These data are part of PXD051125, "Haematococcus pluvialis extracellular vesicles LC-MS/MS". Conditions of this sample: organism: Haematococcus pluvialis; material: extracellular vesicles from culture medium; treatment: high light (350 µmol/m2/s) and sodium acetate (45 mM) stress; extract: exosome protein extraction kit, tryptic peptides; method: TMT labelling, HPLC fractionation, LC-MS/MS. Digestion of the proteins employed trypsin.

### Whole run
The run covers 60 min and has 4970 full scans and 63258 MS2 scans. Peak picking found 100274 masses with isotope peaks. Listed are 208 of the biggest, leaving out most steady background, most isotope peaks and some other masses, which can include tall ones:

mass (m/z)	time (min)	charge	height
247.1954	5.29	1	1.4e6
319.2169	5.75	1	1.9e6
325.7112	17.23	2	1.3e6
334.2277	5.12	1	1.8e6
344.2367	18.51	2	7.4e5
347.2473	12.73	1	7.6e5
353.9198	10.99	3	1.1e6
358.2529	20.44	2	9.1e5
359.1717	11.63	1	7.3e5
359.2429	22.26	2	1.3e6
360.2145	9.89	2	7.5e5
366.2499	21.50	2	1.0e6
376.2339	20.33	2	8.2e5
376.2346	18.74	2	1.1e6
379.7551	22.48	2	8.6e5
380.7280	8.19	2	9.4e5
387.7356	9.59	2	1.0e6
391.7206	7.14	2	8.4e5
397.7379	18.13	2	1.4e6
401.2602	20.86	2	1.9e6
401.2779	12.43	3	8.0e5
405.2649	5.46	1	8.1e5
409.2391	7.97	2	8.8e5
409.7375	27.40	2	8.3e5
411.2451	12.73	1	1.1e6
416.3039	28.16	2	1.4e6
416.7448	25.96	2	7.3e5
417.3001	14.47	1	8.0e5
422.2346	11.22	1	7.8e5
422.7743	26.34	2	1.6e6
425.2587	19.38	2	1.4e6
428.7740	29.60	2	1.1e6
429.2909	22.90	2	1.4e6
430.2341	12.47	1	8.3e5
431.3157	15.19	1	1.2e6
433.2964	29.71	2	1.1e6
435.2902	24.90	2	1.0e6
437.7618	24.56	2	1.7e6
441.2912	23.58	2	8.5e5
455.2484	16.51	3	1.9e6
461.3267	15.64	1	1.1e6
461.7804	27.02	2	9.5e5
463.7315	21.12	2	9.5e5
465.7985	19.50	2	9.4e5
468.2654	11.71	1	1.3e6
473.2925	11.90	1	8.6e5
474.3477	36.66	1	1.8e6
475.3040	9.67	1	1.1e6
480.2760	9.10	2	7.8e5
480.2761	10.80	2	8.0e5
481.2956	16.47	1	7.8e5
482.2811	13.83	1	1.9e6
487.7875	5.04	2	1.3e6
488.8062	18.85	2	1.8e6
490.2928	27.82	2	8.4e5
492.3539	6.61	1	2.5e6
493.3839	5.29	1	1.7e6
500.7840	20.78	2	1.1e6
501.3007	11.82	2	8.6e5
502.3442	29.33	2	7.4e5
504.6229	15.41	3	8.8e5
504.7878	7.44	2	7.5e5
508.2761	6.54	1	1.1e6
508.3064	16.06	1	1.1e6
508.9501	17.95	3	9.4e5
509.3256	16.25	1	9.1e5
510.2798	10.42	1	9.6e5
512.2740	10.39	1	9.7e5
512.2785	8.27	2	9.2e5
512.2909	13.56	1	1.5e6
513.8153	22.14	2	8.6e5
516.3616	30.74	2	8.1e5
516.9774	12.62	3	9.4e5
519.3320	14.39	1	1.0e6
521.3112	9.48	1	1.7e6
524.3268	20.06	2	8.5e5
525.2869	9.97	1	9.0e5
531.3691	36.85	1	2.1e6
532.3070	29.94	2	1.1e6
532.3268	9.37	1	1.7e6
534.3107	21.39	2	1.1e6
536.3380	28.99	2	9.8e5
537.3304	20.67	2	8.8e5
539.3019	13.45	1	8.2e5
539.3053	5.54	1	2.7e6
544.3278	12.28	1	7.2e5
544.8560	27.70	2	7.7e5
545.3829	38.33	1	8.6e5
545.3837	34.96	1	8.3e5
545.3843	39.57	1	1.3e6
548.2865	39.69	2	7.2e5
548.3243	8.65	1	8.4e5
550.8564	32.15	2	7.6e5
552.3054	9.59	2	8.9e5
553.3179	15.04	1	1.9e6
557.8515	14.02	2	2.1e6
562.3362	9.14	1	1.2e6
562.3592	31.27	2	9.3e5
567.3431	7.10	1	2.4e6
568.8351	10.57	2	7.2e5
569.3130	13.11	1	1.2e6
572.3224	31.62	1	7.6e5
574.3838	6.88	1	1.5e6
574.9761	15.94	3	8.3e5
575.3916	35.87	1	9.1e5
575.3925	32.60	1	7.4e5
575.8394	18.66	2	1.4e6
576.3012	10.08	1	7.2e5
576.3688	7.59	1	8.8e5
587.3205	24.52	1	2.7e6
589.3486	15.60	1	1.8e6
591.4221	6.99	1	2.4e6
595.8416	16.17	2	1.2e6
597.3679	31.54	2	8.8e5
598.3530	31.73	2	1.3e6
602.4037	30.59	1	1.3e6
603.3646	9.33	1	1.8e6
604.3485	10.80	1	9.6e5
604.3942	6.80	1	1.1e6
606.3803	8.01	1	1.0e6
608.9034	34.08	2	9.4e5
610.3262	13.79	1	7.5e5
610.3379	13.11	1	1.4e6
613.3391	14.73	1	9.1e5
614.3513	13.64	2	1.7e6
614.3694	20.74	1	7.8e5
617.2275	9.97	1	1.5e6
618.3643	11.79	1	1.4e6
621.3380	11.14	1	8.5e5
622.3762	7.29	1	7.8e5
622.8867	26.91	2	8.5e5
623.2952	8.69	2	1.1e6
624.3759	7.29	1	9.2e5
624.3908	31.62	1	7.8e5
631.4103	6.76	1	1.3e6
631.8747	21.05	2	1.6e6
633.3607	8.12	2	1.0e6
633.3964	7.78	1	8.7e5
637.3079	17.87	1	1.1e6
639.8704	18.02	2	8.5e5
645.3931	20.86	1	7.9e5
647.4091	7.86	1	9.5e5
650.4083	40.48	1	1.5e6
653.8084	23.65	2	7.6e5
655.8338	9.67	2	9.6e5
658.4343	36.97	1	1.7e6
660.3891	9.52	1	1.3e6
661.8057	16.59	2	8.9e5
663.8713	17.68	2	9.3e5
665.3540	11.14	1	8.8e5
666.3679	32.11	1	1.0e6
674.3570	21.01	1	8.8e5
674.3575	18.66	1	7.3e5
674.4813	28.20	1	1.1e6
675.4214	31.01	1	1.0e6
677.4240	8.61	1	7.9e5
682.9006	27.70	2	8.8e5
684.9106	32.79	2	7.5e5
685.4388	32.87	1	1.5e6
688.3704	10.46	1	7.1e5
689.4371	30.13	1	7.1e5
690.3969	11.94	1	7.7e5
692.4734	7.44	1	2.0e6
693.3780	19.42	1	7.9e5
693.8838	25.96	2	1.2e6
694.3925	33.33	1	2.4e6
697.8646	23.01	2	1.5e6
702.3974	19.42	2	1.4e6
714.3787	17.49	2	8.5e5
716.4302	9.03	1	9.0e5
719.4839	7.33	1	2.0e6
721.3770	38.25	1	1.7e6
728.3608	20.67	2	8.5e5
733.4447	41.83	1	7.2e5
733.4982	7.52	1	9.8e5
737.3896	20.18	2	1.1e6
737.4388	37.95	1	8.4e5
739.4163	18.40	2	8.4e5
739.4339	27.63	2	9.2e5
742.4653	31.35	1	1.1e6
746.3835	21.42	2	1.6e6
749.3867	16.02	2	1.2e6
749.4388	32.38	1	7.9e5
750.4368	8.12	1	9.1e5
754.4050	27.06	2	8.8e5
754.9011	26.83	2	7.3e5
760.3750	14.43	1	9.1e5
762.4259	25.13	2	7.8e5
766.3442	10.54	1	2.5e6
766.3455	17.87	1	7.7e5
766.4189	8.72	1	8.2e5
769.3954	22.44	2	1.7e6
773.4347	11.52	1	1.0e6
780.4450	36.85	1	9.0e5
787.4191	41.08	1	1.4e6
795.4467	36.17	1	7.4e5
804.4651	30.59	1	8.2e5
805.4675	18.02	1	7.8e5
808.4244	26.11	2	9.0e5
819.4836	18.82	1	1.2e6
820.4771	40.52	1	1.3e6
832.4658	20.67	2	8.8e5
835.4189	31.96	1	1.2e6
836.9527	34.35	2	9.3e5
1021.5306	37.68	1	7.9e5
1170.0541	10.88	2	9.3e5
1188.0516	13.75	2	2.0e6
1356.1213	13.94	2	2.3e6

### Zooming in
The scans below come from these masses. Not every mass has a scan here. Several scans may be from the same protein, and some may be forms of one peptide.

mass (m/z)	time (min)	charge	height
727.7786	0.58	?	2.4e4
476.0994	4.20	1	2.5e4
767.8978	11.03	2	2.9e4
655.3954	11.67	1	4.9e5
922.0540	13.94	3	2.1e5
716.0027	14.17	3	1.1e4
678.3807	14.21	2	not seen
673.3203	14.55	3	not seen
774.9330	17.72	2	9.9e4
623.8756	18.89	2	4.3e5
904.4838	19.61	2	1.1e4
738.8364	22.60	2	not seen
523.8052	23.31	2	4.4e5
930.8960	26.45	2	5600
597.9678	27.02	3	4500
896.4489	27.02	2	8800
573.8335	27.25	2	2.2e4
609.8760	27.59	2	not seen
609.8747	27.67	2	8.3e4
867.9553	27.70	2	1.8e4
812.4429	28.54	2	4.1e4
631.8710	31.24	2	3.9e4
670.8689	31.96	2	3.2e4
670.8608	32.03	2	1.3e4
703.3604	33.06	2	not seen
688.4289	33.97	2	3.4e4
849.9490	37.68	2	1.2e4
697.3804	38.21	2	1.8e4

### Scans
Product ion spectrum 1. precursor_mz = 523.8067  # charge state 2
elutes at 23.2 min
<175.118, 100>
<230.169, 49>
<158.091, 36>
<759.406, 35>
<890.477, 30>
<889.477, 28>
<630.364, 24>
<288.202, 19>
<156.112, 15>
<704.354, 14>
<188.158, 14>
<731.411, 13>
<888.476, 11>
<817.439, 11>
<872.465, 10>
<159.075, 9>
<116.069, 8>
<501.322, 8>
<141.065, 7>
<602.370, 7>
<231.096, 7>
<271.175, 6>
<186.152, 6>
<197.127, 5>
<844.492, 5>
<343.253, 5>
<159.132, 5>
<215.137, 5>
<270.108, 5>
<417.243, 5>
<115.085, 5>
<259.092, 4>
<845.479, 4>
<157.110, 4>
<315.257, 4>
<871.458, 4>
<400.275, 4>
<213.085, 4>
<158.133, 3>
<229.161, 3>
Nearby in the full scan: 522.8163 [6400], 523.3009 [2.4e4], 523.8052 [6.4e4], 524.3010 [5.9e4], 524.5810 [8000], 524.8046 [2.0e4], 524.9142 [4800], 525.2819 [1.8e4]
Peaks accounted for: 175.118 [y1 +R], 288.202 [y2 +L], 417.243 [y3 +E], 704.354 [y6 +GTE], 343.253 [b1 +[+229.1629]-L], 400.275 [b2 +G], 501.322 [b3 +T], 630.364 [b4 +E], 759.406 [b5 +E], 158.091 [y1-17], 271.175 [y2-17], 315.257 [a1], 602.370 [a4], 731.411 [a5], 141.065 [internal-GT-18], 159.075 [internal-GT], 213.085 [internal-TE-18], 231.096 [internal-TE], 259.092 [internal-EE], 230.169 [intact tag]
Rank 1: [+229.1629]-LGTEELR, probability 0.85; else [+229.1629]-LSAEELR, probability 0.10

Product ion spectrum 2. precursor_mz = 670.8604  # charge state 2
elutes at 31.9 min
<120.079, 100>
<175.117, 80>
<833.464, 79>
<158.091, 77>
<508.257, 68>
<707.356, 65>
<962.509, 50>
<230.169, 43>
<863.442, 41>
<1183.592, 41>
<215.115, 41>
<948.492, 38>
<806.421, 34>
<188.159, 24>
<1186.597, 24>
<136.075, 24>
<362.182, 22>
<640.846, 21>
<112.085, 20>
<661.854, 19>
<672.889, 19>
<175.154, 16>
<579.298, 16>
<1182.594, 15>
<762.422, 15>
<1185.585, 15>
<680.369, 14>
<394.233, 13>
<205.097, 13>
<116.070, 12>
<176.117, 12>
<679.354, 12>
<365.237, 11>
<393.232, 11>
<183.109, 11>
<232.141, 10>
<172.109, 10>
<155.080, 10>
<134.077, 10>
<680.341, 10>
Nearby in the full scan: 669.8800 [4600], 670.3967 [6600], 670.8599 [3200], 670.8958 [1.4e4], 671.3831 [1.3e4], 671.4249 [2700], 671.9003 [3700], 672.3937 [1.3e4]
Peaks accounted for: 175.117 [y1 +R], 232.141 [y2 +G], 762.422 [y7], 833.464 [y8 +A], 948.492 [y9 +D], 393.232 [b1 +[+229.1629]-Y], 508.257 [b2 +D], 579.298 [b3 +A], 707.356 [b4 +Q], 806.421 [b5 +V], 863.442 [b6 +G], 962.509 [b7 +V], 158.091 [y1-17], 215.115 [y2-17], 362.182 [y3-17], 365.237 [a1], 679.354 [a4], 661.854 [precursor-18^2], 205.097 [internal-FG], 112.085 [R-17 immonium], 120.079 [F immonium], 136.075 [Y immonium], 230.169 [intact tag]
Rank 1: [+229.1629]-YDAQVGVFGR, probability 0.99

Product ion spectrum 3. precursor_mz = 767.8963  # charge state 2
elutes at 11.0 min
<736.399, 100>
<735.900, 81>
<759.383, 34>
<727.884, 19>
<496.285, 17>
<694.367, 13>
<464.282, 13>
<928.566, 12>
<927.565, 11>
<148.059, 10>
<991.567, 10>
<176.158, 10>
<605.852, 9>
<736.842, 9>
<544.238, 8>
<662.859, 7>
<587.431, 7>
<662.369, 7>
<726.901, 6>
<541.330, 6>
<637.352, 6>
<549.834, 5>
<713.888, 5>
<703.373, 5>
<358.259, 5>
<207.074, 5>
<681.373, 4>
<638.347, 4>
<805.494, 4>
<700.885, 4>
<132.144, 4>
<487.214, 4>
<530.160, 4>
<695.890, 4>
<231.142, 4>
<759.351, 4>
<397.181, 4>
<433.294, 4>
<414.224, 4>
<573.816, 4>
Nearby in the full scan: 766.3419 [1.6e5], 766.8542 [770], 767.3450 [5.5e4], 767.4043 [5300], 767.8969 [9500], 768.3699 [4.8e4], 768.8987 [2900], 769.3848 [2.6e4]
Peaks accounted for: 148.059 [y1 +E], 487.214 [y4 +PQN], 544.238 [y5 +G], 587.431 [b1 +[+229.1629]-K[+229.1629]], 805.494 [b3 +M[+15.9949]A], 991.567 [b5 +AD], 496.285 [b5^2], 637.352 [b8^2 +GPQ], 694.367 [b9^2 +N], 927.565 [b5-64], 735.900 [precursor-64^2], 759.383 [precursor-17^2], 397.181 [internal-GPQN], 736.399 [precursor-64^2 iso1], 928.566 [b5-64 iso1]
Rank 1: [+229.1629]-K[+229.1629]M[+15.9949]AADGPQNE, probability 0.75

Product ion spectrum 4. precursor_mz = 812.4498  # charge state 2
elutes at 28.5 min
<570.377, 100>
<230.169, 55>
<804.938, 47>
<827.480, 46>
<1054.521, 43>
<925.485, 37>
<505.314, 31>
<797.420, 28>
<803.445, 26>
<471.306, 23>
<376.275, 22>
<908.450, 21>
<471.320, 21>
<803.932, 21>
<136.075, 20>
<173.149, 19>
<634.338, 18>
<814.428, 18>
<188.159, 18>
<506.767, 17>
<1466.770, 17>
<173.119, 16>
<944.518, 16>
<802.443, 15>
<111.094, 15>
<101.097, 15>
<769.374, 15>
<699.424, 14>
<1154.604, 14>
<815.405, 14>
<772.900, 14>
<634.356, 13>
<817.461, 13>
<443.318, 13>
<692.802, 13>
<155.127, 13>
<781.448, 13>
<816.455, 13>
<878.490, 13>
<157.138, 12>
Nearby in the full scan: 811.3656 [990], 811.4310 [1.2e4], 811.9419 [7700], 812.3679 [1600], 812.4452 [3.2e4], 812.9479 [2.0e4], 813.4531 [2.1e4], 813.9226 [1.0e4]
Peaks accounted for: 376.275 [y1 +K[+229.1629]], 505.314 [y2 +E], 634.356 [y3 +E], 797.420 [y4 +Y], 925.485 [y5 +Q], 1054.521 [y6 +E], 471.306 [b2 +[+229.1629]-QL], 570.377 [b3 +V], 699.424 [b4 +E], 827.480 [b5 +Q], 908.450 [y5-17], 443.318 [a2], 803.445 [precursor-18^2], 803.932 [precursor-17^2], 136.075 [Y immonium], 230.169 [intact tag]
Rank 1: [+229.1629]-QLVEQYEEK[+229.1629], probability 0.99

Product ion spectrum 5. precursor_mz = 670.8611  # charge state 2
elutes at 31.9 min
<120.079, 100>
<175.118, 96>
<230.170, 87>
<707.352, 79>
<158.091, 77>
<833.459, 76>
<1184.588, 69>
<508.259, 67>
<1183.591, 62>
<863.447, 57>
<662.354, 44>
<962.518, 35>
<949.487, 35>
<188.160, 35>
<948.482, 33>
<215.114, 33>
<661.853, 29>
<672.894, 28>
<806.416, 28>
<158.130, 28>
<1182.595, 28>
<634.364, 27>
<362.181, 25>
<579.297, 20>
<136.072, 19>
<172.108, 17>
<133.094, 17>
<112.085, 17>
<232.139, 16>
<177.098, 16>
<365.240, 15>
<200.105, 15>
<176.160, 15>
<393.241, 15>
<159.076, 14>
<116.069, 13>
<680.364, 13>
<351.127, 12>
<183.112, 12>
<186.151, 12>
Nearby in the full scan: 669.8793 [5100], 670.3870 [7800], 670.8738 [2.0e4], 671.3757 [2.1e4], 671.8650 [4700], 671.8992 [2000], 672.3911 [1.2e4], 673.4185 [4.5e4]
The same precursor as scan 2 and at about the same time. Shared peaks include scan 2's b4, b5, b6, b7, y1, y2, y8 and y9.
Peaks accounted for: 175.118 [y1 +R], 232.139 [y2 +G], 634.364 [y6], 833.459 [y8 +AQ], 948.482 [y9 +D], 393.241 [b1 +[+229.1629]-Y], 508.259 [b2 +D], 579.297 [b3 +A], 707.352 [b4 +Q], 806.416 [b5 +V], 863.447 [b6 +G], 962.518 [b7 +V], 158.091 [y1-17], 215.114 [y2-17], 362.181 [y3-17], 365.240 [a1], 661.853 [precursor-18^2], 662.354 [precursor-17^2], 112.085 [R-17 immonium], 120.079 [F immonium], 230.170 [intact tag], 949.487 [y9 iso1]
Rank 1: [+229.1629]-YDAQVGVFGR, probability 0.99

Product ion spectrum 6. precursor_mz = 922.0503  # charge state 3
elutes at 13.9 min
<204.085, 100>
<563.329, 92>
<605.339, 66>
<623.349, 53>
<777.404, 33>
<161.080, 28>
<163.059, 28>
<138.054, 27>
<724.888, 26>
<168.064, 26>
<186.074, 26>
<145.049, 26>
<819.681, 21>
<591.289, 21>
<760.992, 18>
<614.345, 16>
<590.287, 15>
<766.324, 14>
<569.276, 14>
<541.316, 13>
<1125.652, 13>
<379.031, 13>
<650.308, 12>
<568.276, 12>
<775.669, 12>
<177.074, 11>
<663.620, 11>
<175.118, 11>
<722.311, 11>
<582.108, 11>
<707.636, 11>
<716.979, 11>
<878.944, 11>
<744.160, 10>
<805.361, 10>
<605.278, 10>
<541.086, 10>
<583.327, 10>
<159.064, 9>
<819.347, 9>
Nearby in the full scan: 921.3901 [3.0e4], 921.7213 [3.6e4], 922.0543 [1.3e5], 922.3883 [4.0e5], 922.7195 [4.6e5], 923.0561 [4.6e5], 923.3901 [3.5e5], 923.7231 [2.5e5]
Peaks accounted for: -
Rank 1: no reliable match

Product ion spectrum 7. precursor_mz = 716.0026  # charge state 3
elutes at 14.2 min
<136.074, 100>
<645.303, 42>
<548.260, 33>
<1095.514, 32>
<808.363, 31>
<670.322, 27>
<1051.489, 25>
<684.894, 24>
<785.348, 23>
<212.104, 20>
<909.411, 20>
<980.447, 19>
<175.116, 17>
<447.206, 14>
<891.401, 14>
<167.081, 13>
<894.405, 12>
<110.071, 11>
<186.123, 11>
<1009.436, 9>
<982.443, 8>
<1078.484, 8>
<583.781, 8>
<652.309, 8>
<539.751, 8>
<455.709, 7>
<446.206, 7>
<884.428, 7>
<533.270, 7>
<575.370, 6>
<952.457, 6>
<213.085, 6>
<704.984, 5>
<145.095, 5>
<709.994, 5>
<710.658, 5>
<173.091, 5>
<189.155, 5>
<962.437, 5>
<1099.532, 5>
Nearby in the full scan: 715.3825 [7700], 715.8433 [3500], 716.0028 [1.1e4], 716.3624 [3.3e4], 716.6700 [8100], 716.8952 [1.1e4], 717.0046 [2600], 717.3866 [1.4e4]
Peaks accounted for: 175.116 [y1 +R], 533.270 [y4 +TQE], 670.322 [y5 +H], 785.348 [y6 +D], 884.428 [y7 +V], 1095.514 [y9 +PN], 548.260 [y9^2], 583.781 [y10^2 +A], 645.303 [b4], 808.363 [b5 +Y], 909.411 [b6 +T], 980.447 [b7 +A], 1051.489 [b8 +A], 652.309 [y5-18], 1078.484 [y9-17], 539.751 [y9-17^2], 891.401 [b6-18], 962.437 [b7-18], 952.457 [a7], 709.994 [precursor-18^3], 145.095 [internal-TA-28], 173.091 [internal-TA], 212.104 [internal-PN], 110.071 [H immonium], 136.074 [Y immonium]
Rank 1: [+229.1629]-QGDDYTAAPNVDHTQER, probability 0.99

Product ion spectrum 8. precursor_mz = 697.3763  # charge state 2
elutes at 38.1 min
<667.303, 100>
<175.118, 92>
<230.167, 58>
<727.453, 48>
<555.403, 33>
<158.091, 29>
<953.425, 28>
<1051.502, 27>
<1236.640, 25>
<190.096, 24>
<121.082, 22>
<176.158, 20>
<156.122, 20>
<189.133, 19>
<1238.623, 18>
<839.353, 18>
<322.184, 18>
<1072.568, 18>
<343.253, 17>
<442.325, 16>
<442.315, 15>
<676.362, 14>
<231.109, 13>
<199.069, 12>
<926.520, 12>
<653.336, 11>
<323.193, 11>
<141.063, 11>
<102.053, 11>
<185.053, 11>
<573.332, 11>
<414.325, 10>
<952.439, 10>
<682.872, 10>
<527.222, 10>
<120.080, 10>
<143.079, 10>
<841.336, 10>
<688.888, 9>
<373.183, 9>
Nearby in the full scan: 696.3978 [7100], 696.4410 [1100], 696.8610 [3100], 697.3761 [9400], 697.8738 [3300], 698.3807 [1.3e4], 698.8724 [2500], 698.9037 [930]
Peaks accounted for: 175.118 [y1 +R], 322.184 [y2 +F], 667.303 [y5 +SEE], 839.353 [y7 +GD], 952.439 [y8 +L], 1051.502 [y9 +V], 343.253 [b1 +[+229.1629]-L], 442.325 [b2 +V], 555.403 [b3 +L], 727.453 [b5 +GD], 1072.568 [b8 +SEE], 158.091 [y1-17], 414.325 [a2], 120.080 [F immonium], 230.167 [intact tag]
Rank 1: [+229.1629]-LVLGDSEEFR, probability 0.99

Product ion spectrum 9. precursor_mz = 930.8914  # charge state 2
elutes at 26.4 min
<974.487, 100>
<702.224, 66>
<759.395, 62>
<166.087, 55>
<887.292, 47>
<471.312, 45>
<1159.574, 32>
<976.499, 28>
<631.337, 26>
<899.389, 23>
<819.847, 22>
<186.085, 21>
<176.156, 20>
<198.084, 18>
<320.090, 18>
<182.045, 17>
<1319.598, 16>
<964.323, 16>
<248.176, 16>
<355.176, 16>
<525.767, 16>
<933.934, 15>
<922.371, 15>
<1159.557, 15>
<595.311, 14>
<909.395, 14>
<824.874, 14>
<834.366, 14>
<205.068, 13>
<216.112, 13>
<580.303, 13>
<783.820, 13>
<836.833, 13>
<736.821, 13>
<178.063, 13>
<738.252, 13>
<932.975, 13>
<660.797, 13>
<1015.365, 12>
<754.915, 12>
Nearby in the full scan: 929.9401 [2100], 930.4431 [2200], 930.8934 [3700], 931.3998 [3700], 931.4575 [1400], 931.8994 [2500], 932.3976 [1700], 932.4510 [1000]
Peaks accounted for: 166.087 [y1 +F], 702.224 [y6], 887.292 [y8 +GQ], 1015.365 [y9 +Q], 471.312 [b2 +[+229.1629]-QL], 631.337 [b3 +C[+57.0215]], 759.395 [b4 +Q], 974.487 [b6 +SQ], 1159.574 [b8 +GQ], 1319.598 [b9 +C[+57.0215]], 922.371 [precursor-17^2], 186.085 [internal-QG], 320.090 [internal-DM[+15.9949]G]
Rank 1: [+229.1629]-QLC[+57.0215]QSQGQC[+57.0215]DM[+15.9949]GGF, probability 0.99

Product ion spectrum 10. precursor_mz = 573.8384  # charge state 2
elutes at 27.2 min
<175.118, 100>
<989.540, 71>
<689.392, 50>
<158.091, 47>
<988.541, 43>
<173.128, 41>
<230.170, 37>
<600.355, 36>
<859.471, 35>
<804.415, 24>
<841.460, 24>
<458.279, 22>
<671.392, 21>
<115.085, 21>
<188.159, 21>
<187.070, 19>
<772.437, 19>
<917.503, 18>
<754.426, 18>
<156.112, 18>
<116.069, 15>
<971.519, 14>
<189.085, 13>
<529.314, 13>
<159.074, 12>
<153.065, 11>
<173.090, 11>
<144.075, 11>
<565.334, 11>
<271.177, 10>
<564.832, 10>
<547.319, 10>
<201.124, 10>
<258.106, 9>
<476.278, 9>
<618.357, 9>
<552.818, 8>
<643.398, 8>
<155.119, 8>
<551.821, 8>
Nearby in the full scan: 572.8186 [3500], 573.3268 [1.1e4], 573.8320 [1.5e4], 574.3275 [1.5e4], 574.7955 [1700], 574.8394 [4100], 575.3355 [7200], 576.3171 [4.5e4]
Peaks accounted for: 175.118 [y1 +R], 476.278 [y4 +TSL], 547.319 [y5 +A], 618.357 [y6 +A], 689.392 [y7 +A], 804.415 [y8 +D], 458.279 [b2 +[+229.1629]-LD], 529.314 [b3 +A], 600.355 [b4 +A], 671.392 [b5 +A], 772.437 [b6 +T], 859.471 [b7 +S], 158.091 [y1-17], 271.177 [y2-17], 754.426 [b6-18], 841.460 [b7-18], 643.398 [a5], 564.832 [precursor-18^2], 565.334 [precursor-17^2], 159.074 [internal-DA-28], 173.090 [internal-AT], 173.128 [internal-SL-28], 187.070 [internal-DA], 189.085 [internal-TS], 201.124 [internal-SL], 258.106 [internal-DAA], 230.170 [intact tag]
Rank 1: [+229.1629]-LDAAATSLR, probability 0.99

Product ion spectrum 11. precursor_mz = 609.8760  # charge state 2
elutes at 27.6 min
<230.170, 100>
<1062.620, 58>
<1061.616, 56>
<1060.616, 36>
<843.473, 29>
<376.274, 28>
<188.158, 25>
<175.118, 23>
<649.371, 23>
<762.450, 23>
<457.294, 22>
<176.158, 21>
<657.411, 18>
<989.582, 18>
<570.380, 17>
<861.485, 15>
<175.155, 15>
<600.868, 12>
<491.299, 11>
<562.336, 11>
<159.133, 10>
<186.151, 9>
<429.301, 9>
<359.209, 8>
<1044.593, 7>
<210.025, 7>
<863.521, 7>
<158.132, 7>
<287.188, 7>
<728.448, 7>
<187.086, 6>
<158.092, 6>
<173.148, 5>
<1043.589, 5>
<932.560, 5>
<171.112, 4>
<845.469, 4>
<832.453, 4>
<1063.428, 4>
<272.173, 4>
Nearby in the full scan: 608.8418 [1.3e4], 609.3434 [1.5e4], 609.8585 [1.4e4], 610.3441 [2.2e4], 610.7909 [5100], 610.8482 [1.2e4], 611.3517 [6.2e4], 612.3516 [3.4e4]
Peaks accounted for: 376.274 [y1 +K[+229.1629]], 491.299 [y2 +D], 562.336 [y3 +A], 649.371 [y4 +S], 762.450 [y5 +L], 932.560 [y7 +GI], 287.188 [b1 +[+229.1629]-G], 457.294 [b3 +GI], 570.380 [b4 +L], 657.411 [b5 +S], 728.448 [b6 +A], 843.473 [b7 +D], 429.301 [a3], 600.868 [precursor-18^2], 230.170 [intact tag]
Rank 1: [+229.1629]-GGILSADK[+229.1629], probability 0.99

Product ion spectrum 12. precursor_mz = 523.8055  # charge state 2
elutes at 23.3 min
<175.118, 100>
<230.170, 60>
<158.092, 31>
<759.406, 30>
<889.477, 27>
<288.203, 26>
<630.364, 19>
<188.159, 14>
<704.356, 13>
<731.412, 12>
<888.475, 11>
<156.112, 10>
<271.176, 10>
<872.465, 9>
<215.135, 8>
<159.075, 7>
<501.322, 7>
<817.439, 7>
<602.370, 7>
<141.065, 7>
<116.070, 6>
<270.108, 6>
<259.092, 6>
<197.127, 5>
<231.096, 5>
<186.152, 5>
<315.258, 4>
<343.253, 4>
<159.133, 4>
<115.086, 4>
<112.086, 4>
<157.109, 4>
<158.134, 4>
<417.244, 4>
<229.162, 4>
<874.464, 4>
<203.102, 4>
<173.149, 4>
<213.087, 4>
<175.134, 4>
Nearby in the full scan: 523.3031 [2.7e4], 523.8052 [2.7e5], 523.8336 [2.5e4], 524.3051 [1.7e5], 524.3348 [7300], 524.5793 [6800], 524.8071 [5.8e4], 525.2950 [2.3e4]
Peaks accounted for: 175.118 [y1 +R], 288.203 [y2 +L], 417.244 [y3 +E], 704.356 [y6 +SAE], 343.253 [b1 +[+229.1629]-L], 501.322 [b3 +SA], 630.364 [b4 +E], 759.406 [b5 +E], 157.109 [y1-18], 158.092 [y1-17], 271.176 [y2-17], 315.258 [a1], 602.370 [a4], 731.412 [a5], 141.065 [internal-SA-18], 159.075 [internal-SA], 231.096 [internal-EE-28], 259.092 [internal-EE], 112.086 [R-17 immonium], 230.170 [intact tag]
Rank 1: [+229.1629]-LSAEELR, probability 0.45; else [+229.1629]-LGTEELR, probability 0.20

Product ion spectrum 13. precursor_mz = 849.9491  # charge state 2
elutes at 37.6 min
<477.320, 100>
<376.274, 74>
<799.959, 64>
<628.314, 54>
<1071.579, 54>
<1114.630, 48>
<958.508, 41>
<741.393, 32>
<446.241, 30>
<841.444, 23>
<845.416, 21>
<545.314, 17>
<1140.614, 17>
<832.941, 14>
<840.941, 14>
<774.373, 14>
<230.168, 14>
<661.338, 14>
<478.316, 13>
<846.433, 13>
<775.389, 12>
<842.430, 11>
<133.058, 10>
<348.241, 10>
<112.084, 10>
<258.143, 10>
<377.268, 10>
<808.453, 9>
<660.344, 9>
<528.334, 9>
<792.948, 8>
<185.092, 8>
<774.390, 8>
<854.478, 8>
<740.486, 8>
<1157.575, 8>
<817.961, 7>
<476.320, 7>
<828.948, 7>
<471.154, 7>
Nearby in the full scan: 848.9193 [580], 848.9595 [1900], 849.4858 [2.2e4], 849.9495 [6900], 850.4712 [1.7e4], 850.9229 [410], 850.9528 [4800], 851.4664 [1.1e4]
Peaks accounted for: 376.274 [y1 +K[+229.1629]], 477.320 [y2 +T], 628.314 [y3 +C[+47.9847]], 741.393 [y4 +L], 854.478 [y5 +L], 446.241 [b2 +[+229.1629]-TD], 545.314 [b3 +V], 660.344 [b4 +D], 774.390 [b5 +N], 845.416 [b6 +A], 958.508 [b7 +L], 1071.579 [b8 +L], 840.941 [precursor-18^2], 841.444 [precursor-17^2], 230.168 [intact tag]
Rank 1: [+229.1629]-TDVDNALLC[+47.9847]TK[+229.1629], probability 0.90

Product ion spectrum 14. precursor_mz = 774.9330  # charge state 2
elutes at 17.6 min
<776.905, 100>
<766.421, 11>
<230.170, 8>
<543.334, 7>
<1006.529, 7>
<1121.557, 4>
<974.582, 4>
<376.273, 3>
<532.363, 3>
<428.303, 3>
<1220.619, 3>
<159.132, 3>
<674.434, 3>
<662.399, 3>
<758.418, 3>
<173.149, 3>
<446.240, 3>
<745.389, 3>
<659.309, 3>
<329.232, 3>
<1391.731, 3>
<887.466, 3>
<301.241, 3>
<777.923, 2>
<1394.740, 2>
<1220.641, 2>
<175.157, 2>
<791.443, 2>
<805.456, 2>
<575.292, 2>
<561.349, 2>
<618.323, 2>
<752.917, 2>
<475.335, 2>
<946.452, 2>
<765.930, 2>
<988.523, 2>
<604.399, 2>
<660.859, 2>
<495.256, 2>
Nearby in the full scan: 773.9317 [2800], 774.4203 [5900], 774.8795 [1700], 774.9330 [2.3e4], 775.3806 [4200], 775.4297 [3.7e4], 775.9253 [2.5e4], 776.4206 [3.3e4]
Peaks accounted for: 376.273 [y1 +K[+229.1629]], 561.349 [y3 +GQ], 662.399 [y4 +T], 791.443 [y5 +E], 1006.529 [y7 +SQ], 1121.557 [y8 +D], 1220.641 [y9 +V], 329.232 [b1 +[+229.1629]-V], 428.303 [b2 +V], 543.334 [b3 +D], 758.418 [b5 +SQ], 887.466 [b6 +E], 988.523 [b7 +T], 495.256 [y7-17^2], 301.241 [a1], 765.930 [precursor-18^2], 766.421 [precursor-17^2], 230.170 [intact tag]
Rank 1: [+229.1629]-VVDSQETGQK[+229.1629], probability 0.99

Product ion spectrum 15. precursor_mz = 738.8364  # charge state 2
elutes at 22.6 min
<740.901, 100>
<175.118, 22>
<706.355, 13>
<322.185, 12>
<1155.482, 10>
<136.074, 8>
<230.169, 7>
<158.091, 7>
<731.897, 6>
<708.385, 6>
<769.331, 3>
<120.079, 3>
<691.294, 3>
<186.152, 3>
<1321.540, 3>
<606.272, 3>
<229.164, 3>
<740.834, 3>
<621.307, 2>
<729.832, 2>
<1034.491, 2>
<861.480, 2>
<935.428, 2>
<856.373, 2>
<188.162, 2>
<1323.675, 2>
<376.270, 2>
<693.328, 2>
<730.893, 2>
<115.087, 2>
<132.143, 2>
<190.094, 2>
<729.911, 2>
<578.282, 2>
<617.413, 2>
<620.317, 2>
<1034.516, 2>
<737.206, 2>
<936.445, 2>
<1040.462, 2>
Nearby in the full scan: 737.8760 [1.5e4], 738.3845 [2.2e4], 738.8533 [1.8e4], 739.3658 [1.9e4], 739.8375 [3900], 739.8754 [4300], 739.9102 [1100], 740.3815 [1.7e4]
Peaks accounted for: 175.118 [y1 +R], 322.185 [y2 +F], 621.307 [y5 +PSD], 606.272 [b3 +[+229.1629]-SEC[+57.0215]], 769.331 [b4 +Y], 856.373 [b5 +S], 1040.462 [b7 +PS], 1155.482 [b8 +D], 158.091 [y1-17], 691.294 [y6-17], 935.428 [b6-18], 578.282 [a3], 729.832 [precursor-18^2], 120.079 [F immonium], 136.074 [Y immonium], 230.169 [intact tag]
Rank 1: [+229.1629]-SEC[+57.0215]YSPSDFR, probability 0.99

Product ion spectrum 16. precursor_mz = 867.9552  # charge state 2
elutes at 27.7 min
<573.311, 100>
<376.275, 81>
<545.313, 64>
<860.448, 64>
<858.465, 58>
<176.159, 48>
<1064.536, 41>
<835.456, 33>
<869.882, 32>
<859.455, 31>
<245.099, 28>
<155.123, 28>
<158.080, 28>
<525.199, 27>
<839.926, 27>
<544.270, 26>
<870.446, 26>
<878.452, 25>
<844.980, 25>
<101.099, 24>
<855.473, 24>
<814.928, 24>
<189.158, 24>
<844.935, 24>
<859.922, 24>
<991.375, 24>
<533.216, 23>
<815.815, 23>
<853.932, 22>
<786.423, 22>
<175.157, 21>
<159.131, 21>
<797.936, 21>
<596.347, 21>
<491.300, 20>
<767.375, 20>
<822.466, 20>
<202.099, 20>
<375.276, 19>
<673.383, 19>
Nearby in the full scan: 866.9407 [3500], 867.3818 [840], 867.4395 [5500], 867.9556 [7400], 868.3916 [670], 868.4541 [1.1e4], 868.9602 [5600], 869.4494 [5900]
Peaks accounted for: 376.275 [y1 +K[+229.1629]], 491.300 [y2 +D], 878.452 [y5 +C[+57.0215]NL], 573.311 [b3 +[+229.1629]-DEV], 786.423 [b5 +VN], 860.448 [y5-18], 545.313 [a3], 859.455 [precursor-17^2]
Rank 1: [+229.1629]-DEVVNAC[+57.0215]NLDK[+229.1629], probability 0.99

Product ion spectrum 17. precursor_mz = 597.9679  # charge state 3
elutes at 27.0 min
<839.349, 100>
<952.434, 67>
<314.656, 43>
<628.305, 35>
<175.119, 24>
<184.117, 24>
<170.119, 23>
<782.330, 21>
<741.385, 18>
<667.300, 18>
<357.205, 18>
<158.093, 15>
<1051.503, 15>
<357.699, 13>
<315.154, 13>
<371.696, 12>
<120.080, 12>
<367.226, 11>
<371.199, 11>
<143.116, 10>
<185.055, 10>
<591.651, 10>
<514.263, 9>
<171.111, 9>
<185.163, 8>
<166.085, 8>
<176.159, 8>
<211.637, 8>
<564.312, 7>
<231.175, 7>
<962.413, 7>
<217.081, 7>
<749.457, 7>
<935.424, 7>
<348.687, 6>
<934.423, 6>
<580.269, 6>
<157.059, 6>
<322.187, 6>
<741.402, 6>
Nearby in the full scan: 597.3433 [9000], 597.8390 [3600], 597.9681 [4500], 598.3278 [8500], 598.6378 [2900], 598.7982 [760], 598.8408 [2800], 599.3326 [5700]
Relative to scan 8, the neutral mass is about 398.14 Da heavier. The peaks in common include that scan's y1, y2, y5, y7, y8 and y9. Moved by the same mass: that scan's b1 to 741.385 (b4 here).
Peaks accounted for: 175.119 [y1 +R], 322.187 [y2 +F], 580.269 [y4 +EE], 667.300 [y5 +S], 782.330 [y6 +D], 839.349 [y7 +G], 952.434 [y8 +L], 1051.503 [y9 +V], 367.226 [b1 +[+229.1629]-H], 184.117 [b1^2], 514.263 [b2 +M[+15.9949]], 628.305 [b3 +N], 314.656 [b3^2], 741.385 [b4 +L], 371.199 [b4^2], 158.093 [y1-17], 934.423 [y8-18], 143.116 [internal-LG-28], 171.111 [internal-LG], 217.081 [internal-SE], 120.080 [F immonium], 935.424 [y8-18 iso1]
Rank 1: [+229.1629]-HM[+15.9949]NLVLGDSEEFR, probability 0.99

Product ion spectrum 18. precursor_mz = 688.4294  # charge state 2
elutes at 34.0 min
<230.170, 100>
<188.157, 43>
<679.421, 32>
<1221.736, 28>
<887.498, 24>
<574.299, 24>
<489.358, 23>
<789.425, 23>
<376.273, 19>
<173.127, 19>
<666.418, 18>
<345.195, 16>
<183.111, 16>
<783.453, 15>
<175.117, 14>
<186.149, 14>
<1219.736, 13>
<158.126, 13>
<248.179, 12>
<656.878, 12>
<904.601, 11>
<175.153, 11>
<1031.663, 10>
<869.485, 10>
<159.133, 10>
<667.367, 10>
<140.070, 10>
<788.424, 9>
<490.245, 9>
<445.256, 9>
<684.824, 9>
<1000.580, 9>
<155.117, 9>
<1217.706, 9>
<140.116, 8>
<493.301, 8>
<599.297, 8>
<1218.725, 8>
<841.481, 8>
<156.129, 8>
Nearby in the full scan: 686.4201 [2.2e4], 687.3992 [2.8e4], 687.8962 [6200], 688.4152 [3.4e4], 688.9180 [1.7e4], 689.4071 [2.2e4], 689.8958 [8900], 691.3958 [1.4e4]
Peaks accounted for: 376.273 [y1 +K[+229.1629]], 489.358 [y2 +L], 1031.663 [y7], 345.195 [b1 +[+229.1629]-D], 574.299 [b3 +QT], 788.424 [b5 +LT], 887.498 [b6 +V], 1000.580 [b7 +L], 869.485 [b6-18], 445.256 [a2], 679.421 [precursor-18^2], 230.170 [intact tag]
Rank 1: [+229.1629]-DQTLTVLK[+229.1629], probability 0.98

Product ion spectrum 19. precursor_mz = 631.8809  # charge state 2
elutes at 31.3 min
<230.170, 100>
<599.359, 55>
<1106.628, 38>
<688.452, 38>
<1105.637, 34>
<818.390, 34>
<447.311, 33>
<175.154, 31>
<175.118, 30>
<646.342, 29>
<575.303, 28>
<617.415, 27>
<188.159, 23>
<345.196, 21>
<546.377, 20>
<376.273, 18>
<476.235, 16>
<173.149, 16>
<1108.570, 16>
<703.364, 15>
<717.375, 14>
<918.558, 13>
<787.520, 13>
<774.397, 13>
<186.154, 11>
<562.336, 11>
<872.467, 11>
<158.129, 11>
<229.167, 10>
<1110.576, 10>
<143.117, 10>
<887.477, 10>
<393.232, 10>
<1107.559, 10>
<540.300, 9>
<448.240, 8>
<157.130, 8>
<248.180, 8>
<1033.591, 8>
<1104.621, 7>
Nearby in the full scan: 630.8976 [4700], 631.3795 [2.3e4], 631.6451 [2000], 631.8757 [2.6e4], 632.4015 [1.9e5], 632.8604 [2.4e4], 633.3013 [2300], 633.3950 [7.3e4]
Peaks accounted for: 376.273 [y1 +K[+229.1629]], 546.377 [y3 +GL], 617.415 [y4 +A], 688.452 [y5 +A], 787.520 [y6 +V], 918.558 [y7 +M], 345.196 [b1 +[+229.1629]-D], 476.235 [b2 +M], 575.303 [b3 +V], 646.342 [b4 +A], 717.375 [b5 +A], 774.397 [b6 +G], 887.477 [b7 +L], 448.240 [a2], 230.170 [intact tag]
Rank 1: [+229.1629]-DMVAAGLK[+229.1629], probability 0.99

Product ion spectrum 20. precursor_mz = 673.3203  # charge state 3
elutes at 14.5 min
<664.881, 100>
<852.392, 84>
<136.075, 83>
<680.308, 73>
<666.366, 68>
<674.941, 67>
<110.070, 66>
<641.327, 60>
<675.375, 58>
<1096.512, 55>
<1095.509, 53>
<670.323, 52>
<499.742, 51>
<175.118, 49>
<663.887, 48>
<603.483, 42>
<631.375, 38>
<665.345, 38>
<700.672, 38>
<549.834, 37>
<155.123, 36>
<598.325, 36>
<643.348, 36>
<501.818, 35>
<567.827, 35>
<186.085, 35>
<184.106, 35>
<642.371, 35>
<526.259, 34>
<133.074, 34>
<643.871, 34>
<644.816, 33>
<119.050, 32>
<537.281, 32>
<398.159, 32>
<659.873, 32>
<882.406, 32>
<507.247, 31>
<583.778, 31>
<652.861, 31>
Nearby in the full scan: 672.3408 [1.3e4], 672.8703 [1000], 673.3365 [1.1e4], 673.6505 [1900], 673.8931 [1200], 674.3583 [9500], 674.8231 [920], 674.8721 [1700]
Relative to scan 7, this peptide measures about 128.05 Da lighter. Shared peaks include that scan's y1, y5, y9 and y10^2. Shifted by that mass: scan 7's b5 to 680.308 (b4 here), b7 to 852.392 (b6 here).
Peaks accounted for: 175.118 [y1 +R], 670.323 [y5], 1095.509 [y9], 583.778 [y10^2 +A], 680.308 [b4], 852.392 [b6 +TA], 110.070 [H immonium], 136.075 [Y immonium], 1096.512 [y9 iso1]
Rank 1: [+229.1629]-GDDYTAAPNVDHTQER, probability 0.75

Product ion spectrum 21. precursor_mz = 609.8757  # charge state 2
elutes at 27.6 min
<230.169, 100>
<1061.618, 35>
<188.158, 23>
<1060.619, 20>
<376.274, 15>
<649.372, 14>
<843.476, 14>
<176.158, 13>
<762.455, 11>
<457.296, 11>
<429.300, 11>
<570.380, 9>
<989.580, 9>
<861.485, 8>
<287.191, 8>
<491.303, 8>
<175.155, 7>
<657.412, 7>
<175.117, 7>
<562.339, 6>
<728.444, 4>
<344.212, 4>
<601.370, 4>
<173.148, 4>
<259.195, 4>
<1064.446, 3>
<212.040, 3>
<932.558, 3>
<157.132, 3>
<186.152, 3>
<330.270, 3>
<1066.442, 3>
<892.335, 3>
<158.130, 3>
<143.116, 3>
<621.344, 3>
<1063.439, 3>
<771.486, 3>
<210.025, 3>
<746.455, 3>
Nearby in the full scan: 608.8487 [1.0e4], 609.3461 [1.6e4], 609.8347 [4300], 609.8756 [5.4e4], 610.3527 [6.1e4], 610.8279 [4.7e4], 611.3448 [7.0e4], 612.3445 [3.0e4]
The same precursor as scan 11 and at about the same time. Recurring here: scan 11's b6, b7, y1, y2, y3, y4, y5 and y7.
Peaks accounted for: 376.274 [y1 +K[+229.1629]], 491.303 [y2 +D], 562.339 [y3 +A], 649.372 [y4 +S], 762.455 [y5 +L], 932.558 [y7 +GI], 287.191 [b1 +[+229.1629]-G], 344.212 [b2 +G], 457.296 [b3 +I], 570.380 [b4 +L], 657.412 [b5 +S], 728.444 [b6 +A], 843.476 [b7 +D], 259.195 [a1], 429.300 [a3], 230.169 [intact tag]
Rank 1: [+229.1629]-GGILSADK[+229.1629], probability 0.99

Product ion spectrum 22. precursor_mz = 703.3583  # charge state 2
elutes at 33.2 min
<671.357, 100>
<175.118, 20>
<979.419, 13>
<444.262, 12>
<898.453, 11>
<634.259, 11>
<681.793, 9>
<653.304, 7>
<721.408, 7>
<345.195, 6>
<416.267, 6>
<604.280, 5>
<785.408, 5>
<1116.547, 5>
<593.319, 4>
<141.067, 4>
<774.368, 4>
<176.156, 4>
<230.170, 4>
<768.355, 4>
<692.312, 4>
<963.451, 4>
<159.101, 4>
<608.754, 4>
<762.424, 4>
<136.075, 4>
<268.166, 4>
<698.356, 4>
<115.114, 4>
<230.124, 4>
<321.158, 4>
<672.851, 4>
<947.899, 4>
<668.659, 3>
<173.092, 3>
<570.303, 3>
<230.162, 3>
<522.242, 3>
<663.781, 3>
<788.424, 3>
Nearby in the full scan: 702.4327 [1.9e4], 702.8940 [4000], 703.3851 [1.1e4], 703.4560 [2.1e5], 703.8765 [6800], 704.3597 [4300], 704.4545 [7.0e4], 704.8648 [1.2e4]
Peaks accounted for: 175.118 [y1 +R], 768.355 [y5], 345.195 [b1 +[+229.1629]-D], 444.262 [b2 +V], 785.408 [b5 +PPM[+15.9949]], 321.158 [y2-17], 604.280 [y4-17], 898.453 [y7-64], 721.408 [b5-64], 416.267 [a2], 671.357 [precursor-64^2], 136.075 [Y immonium], 230.170 [intact tag]
Rank 1: [+229.1629]-DVPPM[+15.9949]PWYR, probability 0.75

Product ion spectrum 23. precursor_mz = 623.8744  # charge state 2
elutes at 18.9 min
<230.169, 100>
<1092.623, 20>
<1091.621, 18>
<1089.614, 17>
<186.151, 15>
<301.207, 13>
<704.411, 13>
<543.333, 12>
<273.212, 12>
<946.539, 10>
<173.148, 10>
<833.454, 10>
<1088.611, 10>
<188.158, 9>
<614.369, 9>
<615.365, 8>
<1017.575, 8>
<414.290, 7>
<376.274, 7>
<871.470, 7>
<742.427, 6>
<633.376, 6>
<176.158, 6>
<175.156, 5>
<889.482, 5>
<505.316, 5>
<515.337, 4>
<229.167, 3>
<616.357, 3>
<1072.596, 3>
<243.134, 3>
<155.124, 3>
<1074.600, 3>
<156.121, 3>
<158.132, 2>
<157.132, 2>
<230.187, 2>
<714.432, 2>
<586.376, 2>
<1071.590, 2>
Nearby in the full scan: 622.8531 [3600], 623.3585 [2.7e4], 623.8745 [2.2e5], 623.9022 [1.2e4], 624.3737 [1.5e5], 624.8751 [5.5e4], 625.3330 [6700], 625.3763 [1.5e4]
Peaks accounted for: 376.274 [y1 +K[+229.1629]], 505.316 [y2 +E], 633.376 [y3 +Q], 704.411 [y4 +A], 833.454 [y5 +E], 946.539 [y6 +L], 301.207 [b1 +[+229.1629]-A], 414.290 [b2 +L], 543.333 [b3 +E], 614.369 [b4 +A], 742.427 [b5 +Q], 871.470 [b6 +E], 273.212 [a1], 515.337 [a3], 586.376 [a4], 714.432 [a5], 615.365 [precursor-17^2], 230.169 [intact tag]
Rank 1: [+229.1629]-ALEAQEK[+229.1629], probability 0.95

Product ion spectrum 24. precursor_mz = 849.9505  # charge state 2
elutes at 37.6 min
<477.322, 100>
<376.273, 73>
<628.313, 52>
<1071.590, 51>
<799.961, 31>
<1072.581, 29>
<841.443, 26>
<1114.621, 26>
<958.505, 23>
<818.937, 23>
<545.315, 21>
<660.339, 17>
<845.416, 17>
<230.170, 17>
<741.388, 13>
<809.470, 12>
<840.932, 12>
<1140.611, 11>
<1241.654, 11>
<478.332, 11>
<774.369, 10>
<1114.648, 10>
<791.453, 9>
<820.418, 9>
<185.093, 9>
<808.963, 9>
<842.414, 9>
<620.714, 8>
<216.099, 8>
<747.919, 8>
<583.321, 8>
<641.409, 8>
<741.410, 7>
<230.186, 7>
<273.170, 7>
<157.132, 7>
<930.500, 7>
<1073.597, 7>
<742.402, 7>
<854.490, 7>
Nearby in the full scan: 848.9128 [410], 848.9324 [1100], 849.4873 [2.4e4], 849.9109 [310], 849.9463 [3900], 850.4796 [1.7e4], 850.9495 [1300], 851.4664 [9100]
Same precursor as scan 13 and at about the same time. Shared peaks include scan 13's b6, b7, b8, y1, y2, y3, y4 and y5.
Peaks accounted for: 376.273 [y1 +K[+229.1629]], 477.322 [y2 +T], 628.313 [y3 +C[+47.9847]], 741.410 [y4 +L], 854.490 [y5 +L], 545.315 [b3 +[+229.1629]-TDV], 660.339 [b4 +D], 774.369 [b5 +N], 845.416 [b6 +A], 958.505 [b7 +L], 1071.590 [b8 +L], 840.932 [precursor-18^2], 841.443 [precursor-17^2], 230.170 [intact tag]
Rank 1: [+229.1629]-TDVDNALLC[+47.9847]TK[+229.1629], probability 0.90

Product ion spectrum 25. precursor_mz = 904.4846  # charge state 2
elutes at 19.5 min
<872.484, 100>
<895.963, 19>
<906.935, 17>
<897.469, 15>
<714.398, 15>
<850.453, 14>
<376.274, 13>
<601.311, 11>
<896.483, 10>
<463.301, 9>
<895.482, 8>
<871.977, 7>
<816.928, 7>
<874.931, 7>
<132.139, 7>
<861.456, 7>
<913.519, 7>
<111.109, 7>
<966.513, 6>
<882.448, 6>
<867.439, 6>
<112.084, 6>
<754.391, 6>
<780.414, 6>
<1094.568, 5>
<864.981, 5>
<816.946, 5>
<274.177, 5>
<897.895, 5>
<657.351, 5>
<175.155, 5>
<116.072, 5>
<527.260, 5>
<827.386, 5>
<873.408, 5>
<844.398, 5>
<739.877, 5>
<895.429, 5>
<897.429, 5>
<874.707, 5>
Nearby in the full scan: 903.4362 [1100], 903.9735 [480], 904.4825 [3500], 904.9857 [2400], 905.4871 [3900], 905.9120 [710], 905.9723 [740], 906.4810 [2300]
Peaks accounted for: 376.274 [y1 +K[+229.1629]], 463.301 [y2 +S], 867.439 [y5 +M[+15.9949]QE], 966.513 [y6 +V], 1094.568 [y7 +Q], 601.311 [b3 +[+229.1629]-NEQ], 714.398 [b4 +I], 872.484 [precursor-64^2], 895.482 [precursor-18^2], 895.963 [precursor-17^2]
Rank 1: [+229.1629]-NEQIQVM[+15.9949]QESK[+229.1629], probability 0.85

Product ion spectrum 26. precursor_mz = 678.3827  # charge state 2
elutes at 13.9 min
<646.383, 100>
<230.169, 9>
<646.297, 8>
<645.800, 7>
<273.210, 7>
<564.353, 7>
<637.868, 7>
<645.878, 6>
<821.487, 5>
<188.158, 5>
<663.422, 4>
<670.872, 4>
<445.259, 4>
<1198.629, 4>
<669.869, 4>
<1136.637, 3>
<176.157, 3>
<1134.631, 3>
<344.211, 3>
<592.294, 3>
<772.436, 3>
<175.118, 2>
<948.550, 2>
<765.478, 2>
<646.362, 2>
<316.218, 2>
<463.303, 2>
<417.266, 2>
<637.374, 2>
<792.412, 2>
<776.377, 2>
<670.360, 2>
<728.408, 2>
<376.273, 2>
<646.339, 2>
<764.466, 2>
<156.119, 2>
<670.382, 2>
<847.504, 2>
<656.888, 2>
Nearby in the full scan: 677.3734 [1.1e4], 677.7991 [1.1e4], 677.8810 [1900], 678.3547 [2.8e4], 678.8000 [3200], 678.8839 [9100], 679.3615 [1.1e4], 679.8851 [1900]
Peaks accounted for: 376.273 [y1 +K[+229.1629]], 463.303 [y2 +S], 564.353 [y3 +T], 663.422 [y4 +V], 764.466 [y5 +T], 344.211 [b1 +[+229.1629]-N], 445.259 [b2 +T], 592.294 [b3 +M[+15.9949]], 792.412 [b5 +TV], 847.504 [y6-64], 948.550 [y7-64], 728.408 [b5-64], 316.218 [a1], 417.266 [a2], 646.383 [precursor-64^2], 669.869 [precursor-17^2], 230.169 [intact tag]
Rank 1: [+229.1629]-NTM[+15.9949]TVTSK[+229.1629], probability 0.99

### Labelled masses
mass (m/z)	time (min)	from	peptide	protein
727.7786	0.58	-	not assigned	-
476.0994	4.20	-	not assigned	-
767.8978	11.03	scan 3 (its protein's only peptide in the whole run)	[+229.1629]-K[+229.1629]M[+15.9949]AADGPQNE (uncertain)	Uncharacterized protein (A0A6A0A7S9), if the peptide is right (rests on one peptide)
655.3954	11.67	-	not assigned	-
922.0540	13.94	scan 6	not assigned	-
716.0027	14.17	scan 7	[+229.1629]-QGDDYTAAPNVDHTQER	1,4-alpha-D-glucan glucanohydrolase (A0A699ZPH1)
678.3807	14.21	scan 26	[+229.1629]-NTM[+15.9949]TVTSK[+229.1629]	EF-hand domain-containing protein (A0A6A0A025)
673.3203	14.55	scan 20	[+229.1629]-GDDYTAAPNVDHTQER (uncertain)	1,4-alpha-D-glucan glucanohydrolase (A0A699ZPH1), if the peptide is right
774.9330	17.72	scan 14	[+229.1629]-VVDSQETGQK[+229.1629]	GHMP_kinases_C domain-containing protein (A0A6A0AAE8)
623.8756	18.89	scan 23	[+229.1629]-ALEAQEK[+229.1629]	atpF
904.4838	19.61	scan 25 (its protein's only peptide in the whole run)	[+229.1629]-NEQIQVM[+15.9949]QESK[+229.1629]	BZIP domain-containing protein (A0A699Z8M7) (rests on one peptide)
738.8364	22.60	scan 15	[+229.1629]-SEC[+57.0215]YSPSDFR	EF-hand domain-containing protein (A0A6A0A025)
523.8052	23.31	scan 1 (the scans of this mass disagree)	[+229.1629]-LGTEELR	Transmembrane 9 superfamily member (A0A699ZEZ0)
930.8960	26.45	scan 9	[+229.1629]-QLC[+57.0215]QSQGQC[+57.0215]DM[+15.9949]GGF	Hydroxyproline O-arabinosyltransferase-like domain-containing protein (A0A699Z0D0)
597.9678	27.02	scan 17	[+229.1629]-HM[+15.9949]NLVLGDSEEFR	Sm protein B (A0A699YVK8)
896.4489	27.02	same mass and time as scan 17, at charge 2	[+229.1629]-HM[+15.9949]NLVLGDSEEFR	Sm protein B (A0A699YVK8)
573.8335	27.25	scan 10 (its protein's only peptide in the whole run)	[+229.1629]-LDAAATSLR	Uncharacterized protein (A0A699ZRX3) (rests on one peptide)
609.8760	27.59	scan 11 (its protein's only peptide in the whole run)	[+229.1629]-GGILSADK[+229.1629]	Starch synthase, chloroplastic/amyloplastic (A0A699ZA62) (rests on one peptide)
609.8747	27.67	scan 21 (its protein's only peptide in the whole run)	[+229.1629]-GGILSADK[+229.1629]	Starch synthase, chloroplastic/amyloplastic (A0A699ZA62) (rests on one peptide)
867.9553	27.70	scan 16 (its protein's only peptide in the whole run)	[+229.1629]-DEVVNAC[+57.0215]NLDK[+229.1629]	SET domain-containing protein (A0A699YZU2) (rests on one peptide)
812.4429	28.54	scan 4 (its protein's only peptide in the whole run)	[+229.1629]-QLVEQYEEK[+229.1629]	TPR_REGION domain-containing protein (A0A699ZIZ1) (rests on one peptide)
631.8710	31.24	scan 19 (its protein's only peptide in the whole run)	[+229.1629]-DMVAAGLK[+229.1629]	Carboxypeptidase (A0A699YVC3) (rests on one peptide)
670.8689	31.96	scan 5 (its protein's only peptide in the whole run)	[+229.1629]-YDAQVGVFGR	Ubiquitin-like 1-activating enzyme E1A (A0A6A0ACT8) (rests on one peptide)
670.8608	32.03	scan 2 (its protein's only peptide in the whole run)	[+229.1629]-YDAQVGVFGR	Ubiquitin-like 1-activating enzyme E1A (A0A6A0ACT8) (rests on one peptide)
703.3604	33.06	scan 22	[+229.1629]-DVPPM[+15.9949]PWYR (uncertain)	Transmembrane 9 superfamily member (A0A699ZEZ0), if the peptide is right
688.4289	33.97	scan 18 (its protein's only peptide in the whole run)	[+229.1629]-DQTLTVLK[+229.1629]	Uncharacterized protein (A0A699Z381) (rests on one peptide)
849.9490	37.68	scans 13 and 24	[+229.1629]-TDVDNALLC[+47.9847]TK[+229.1629]	Transmembrane 9 superfamily member (A0A699ZEZ0)
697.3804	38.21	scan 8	[+229.1629]-LVLGDSEEFR	Sm protein B (A0A699YVK8)

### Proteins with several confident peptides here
- Scans 1, 13 and 24: 2 peptides of Transmembrane 9 superfamily member (HaLaN_16839, A0A699ZEZ0, Haematococcus lacustris). These scans cover residues 90-100 and 102-108 of its 935 residues. Scan 22 may belong here too.
- Scans 8 and 17: 2 peptides of Sm protein B (HaLaN_06250, A0A699YVK8, Haematococcus lacustris). These scans cover residues 37-49 of its 252 residues.
- Scans 15 and 26: 2 peptides of EF-hand domain-containing protein (HaLaN_19342, A0A6A0A025, Haematococcus lacustris). These scans cover residues 327-334 and 338-347 of its 630 residues.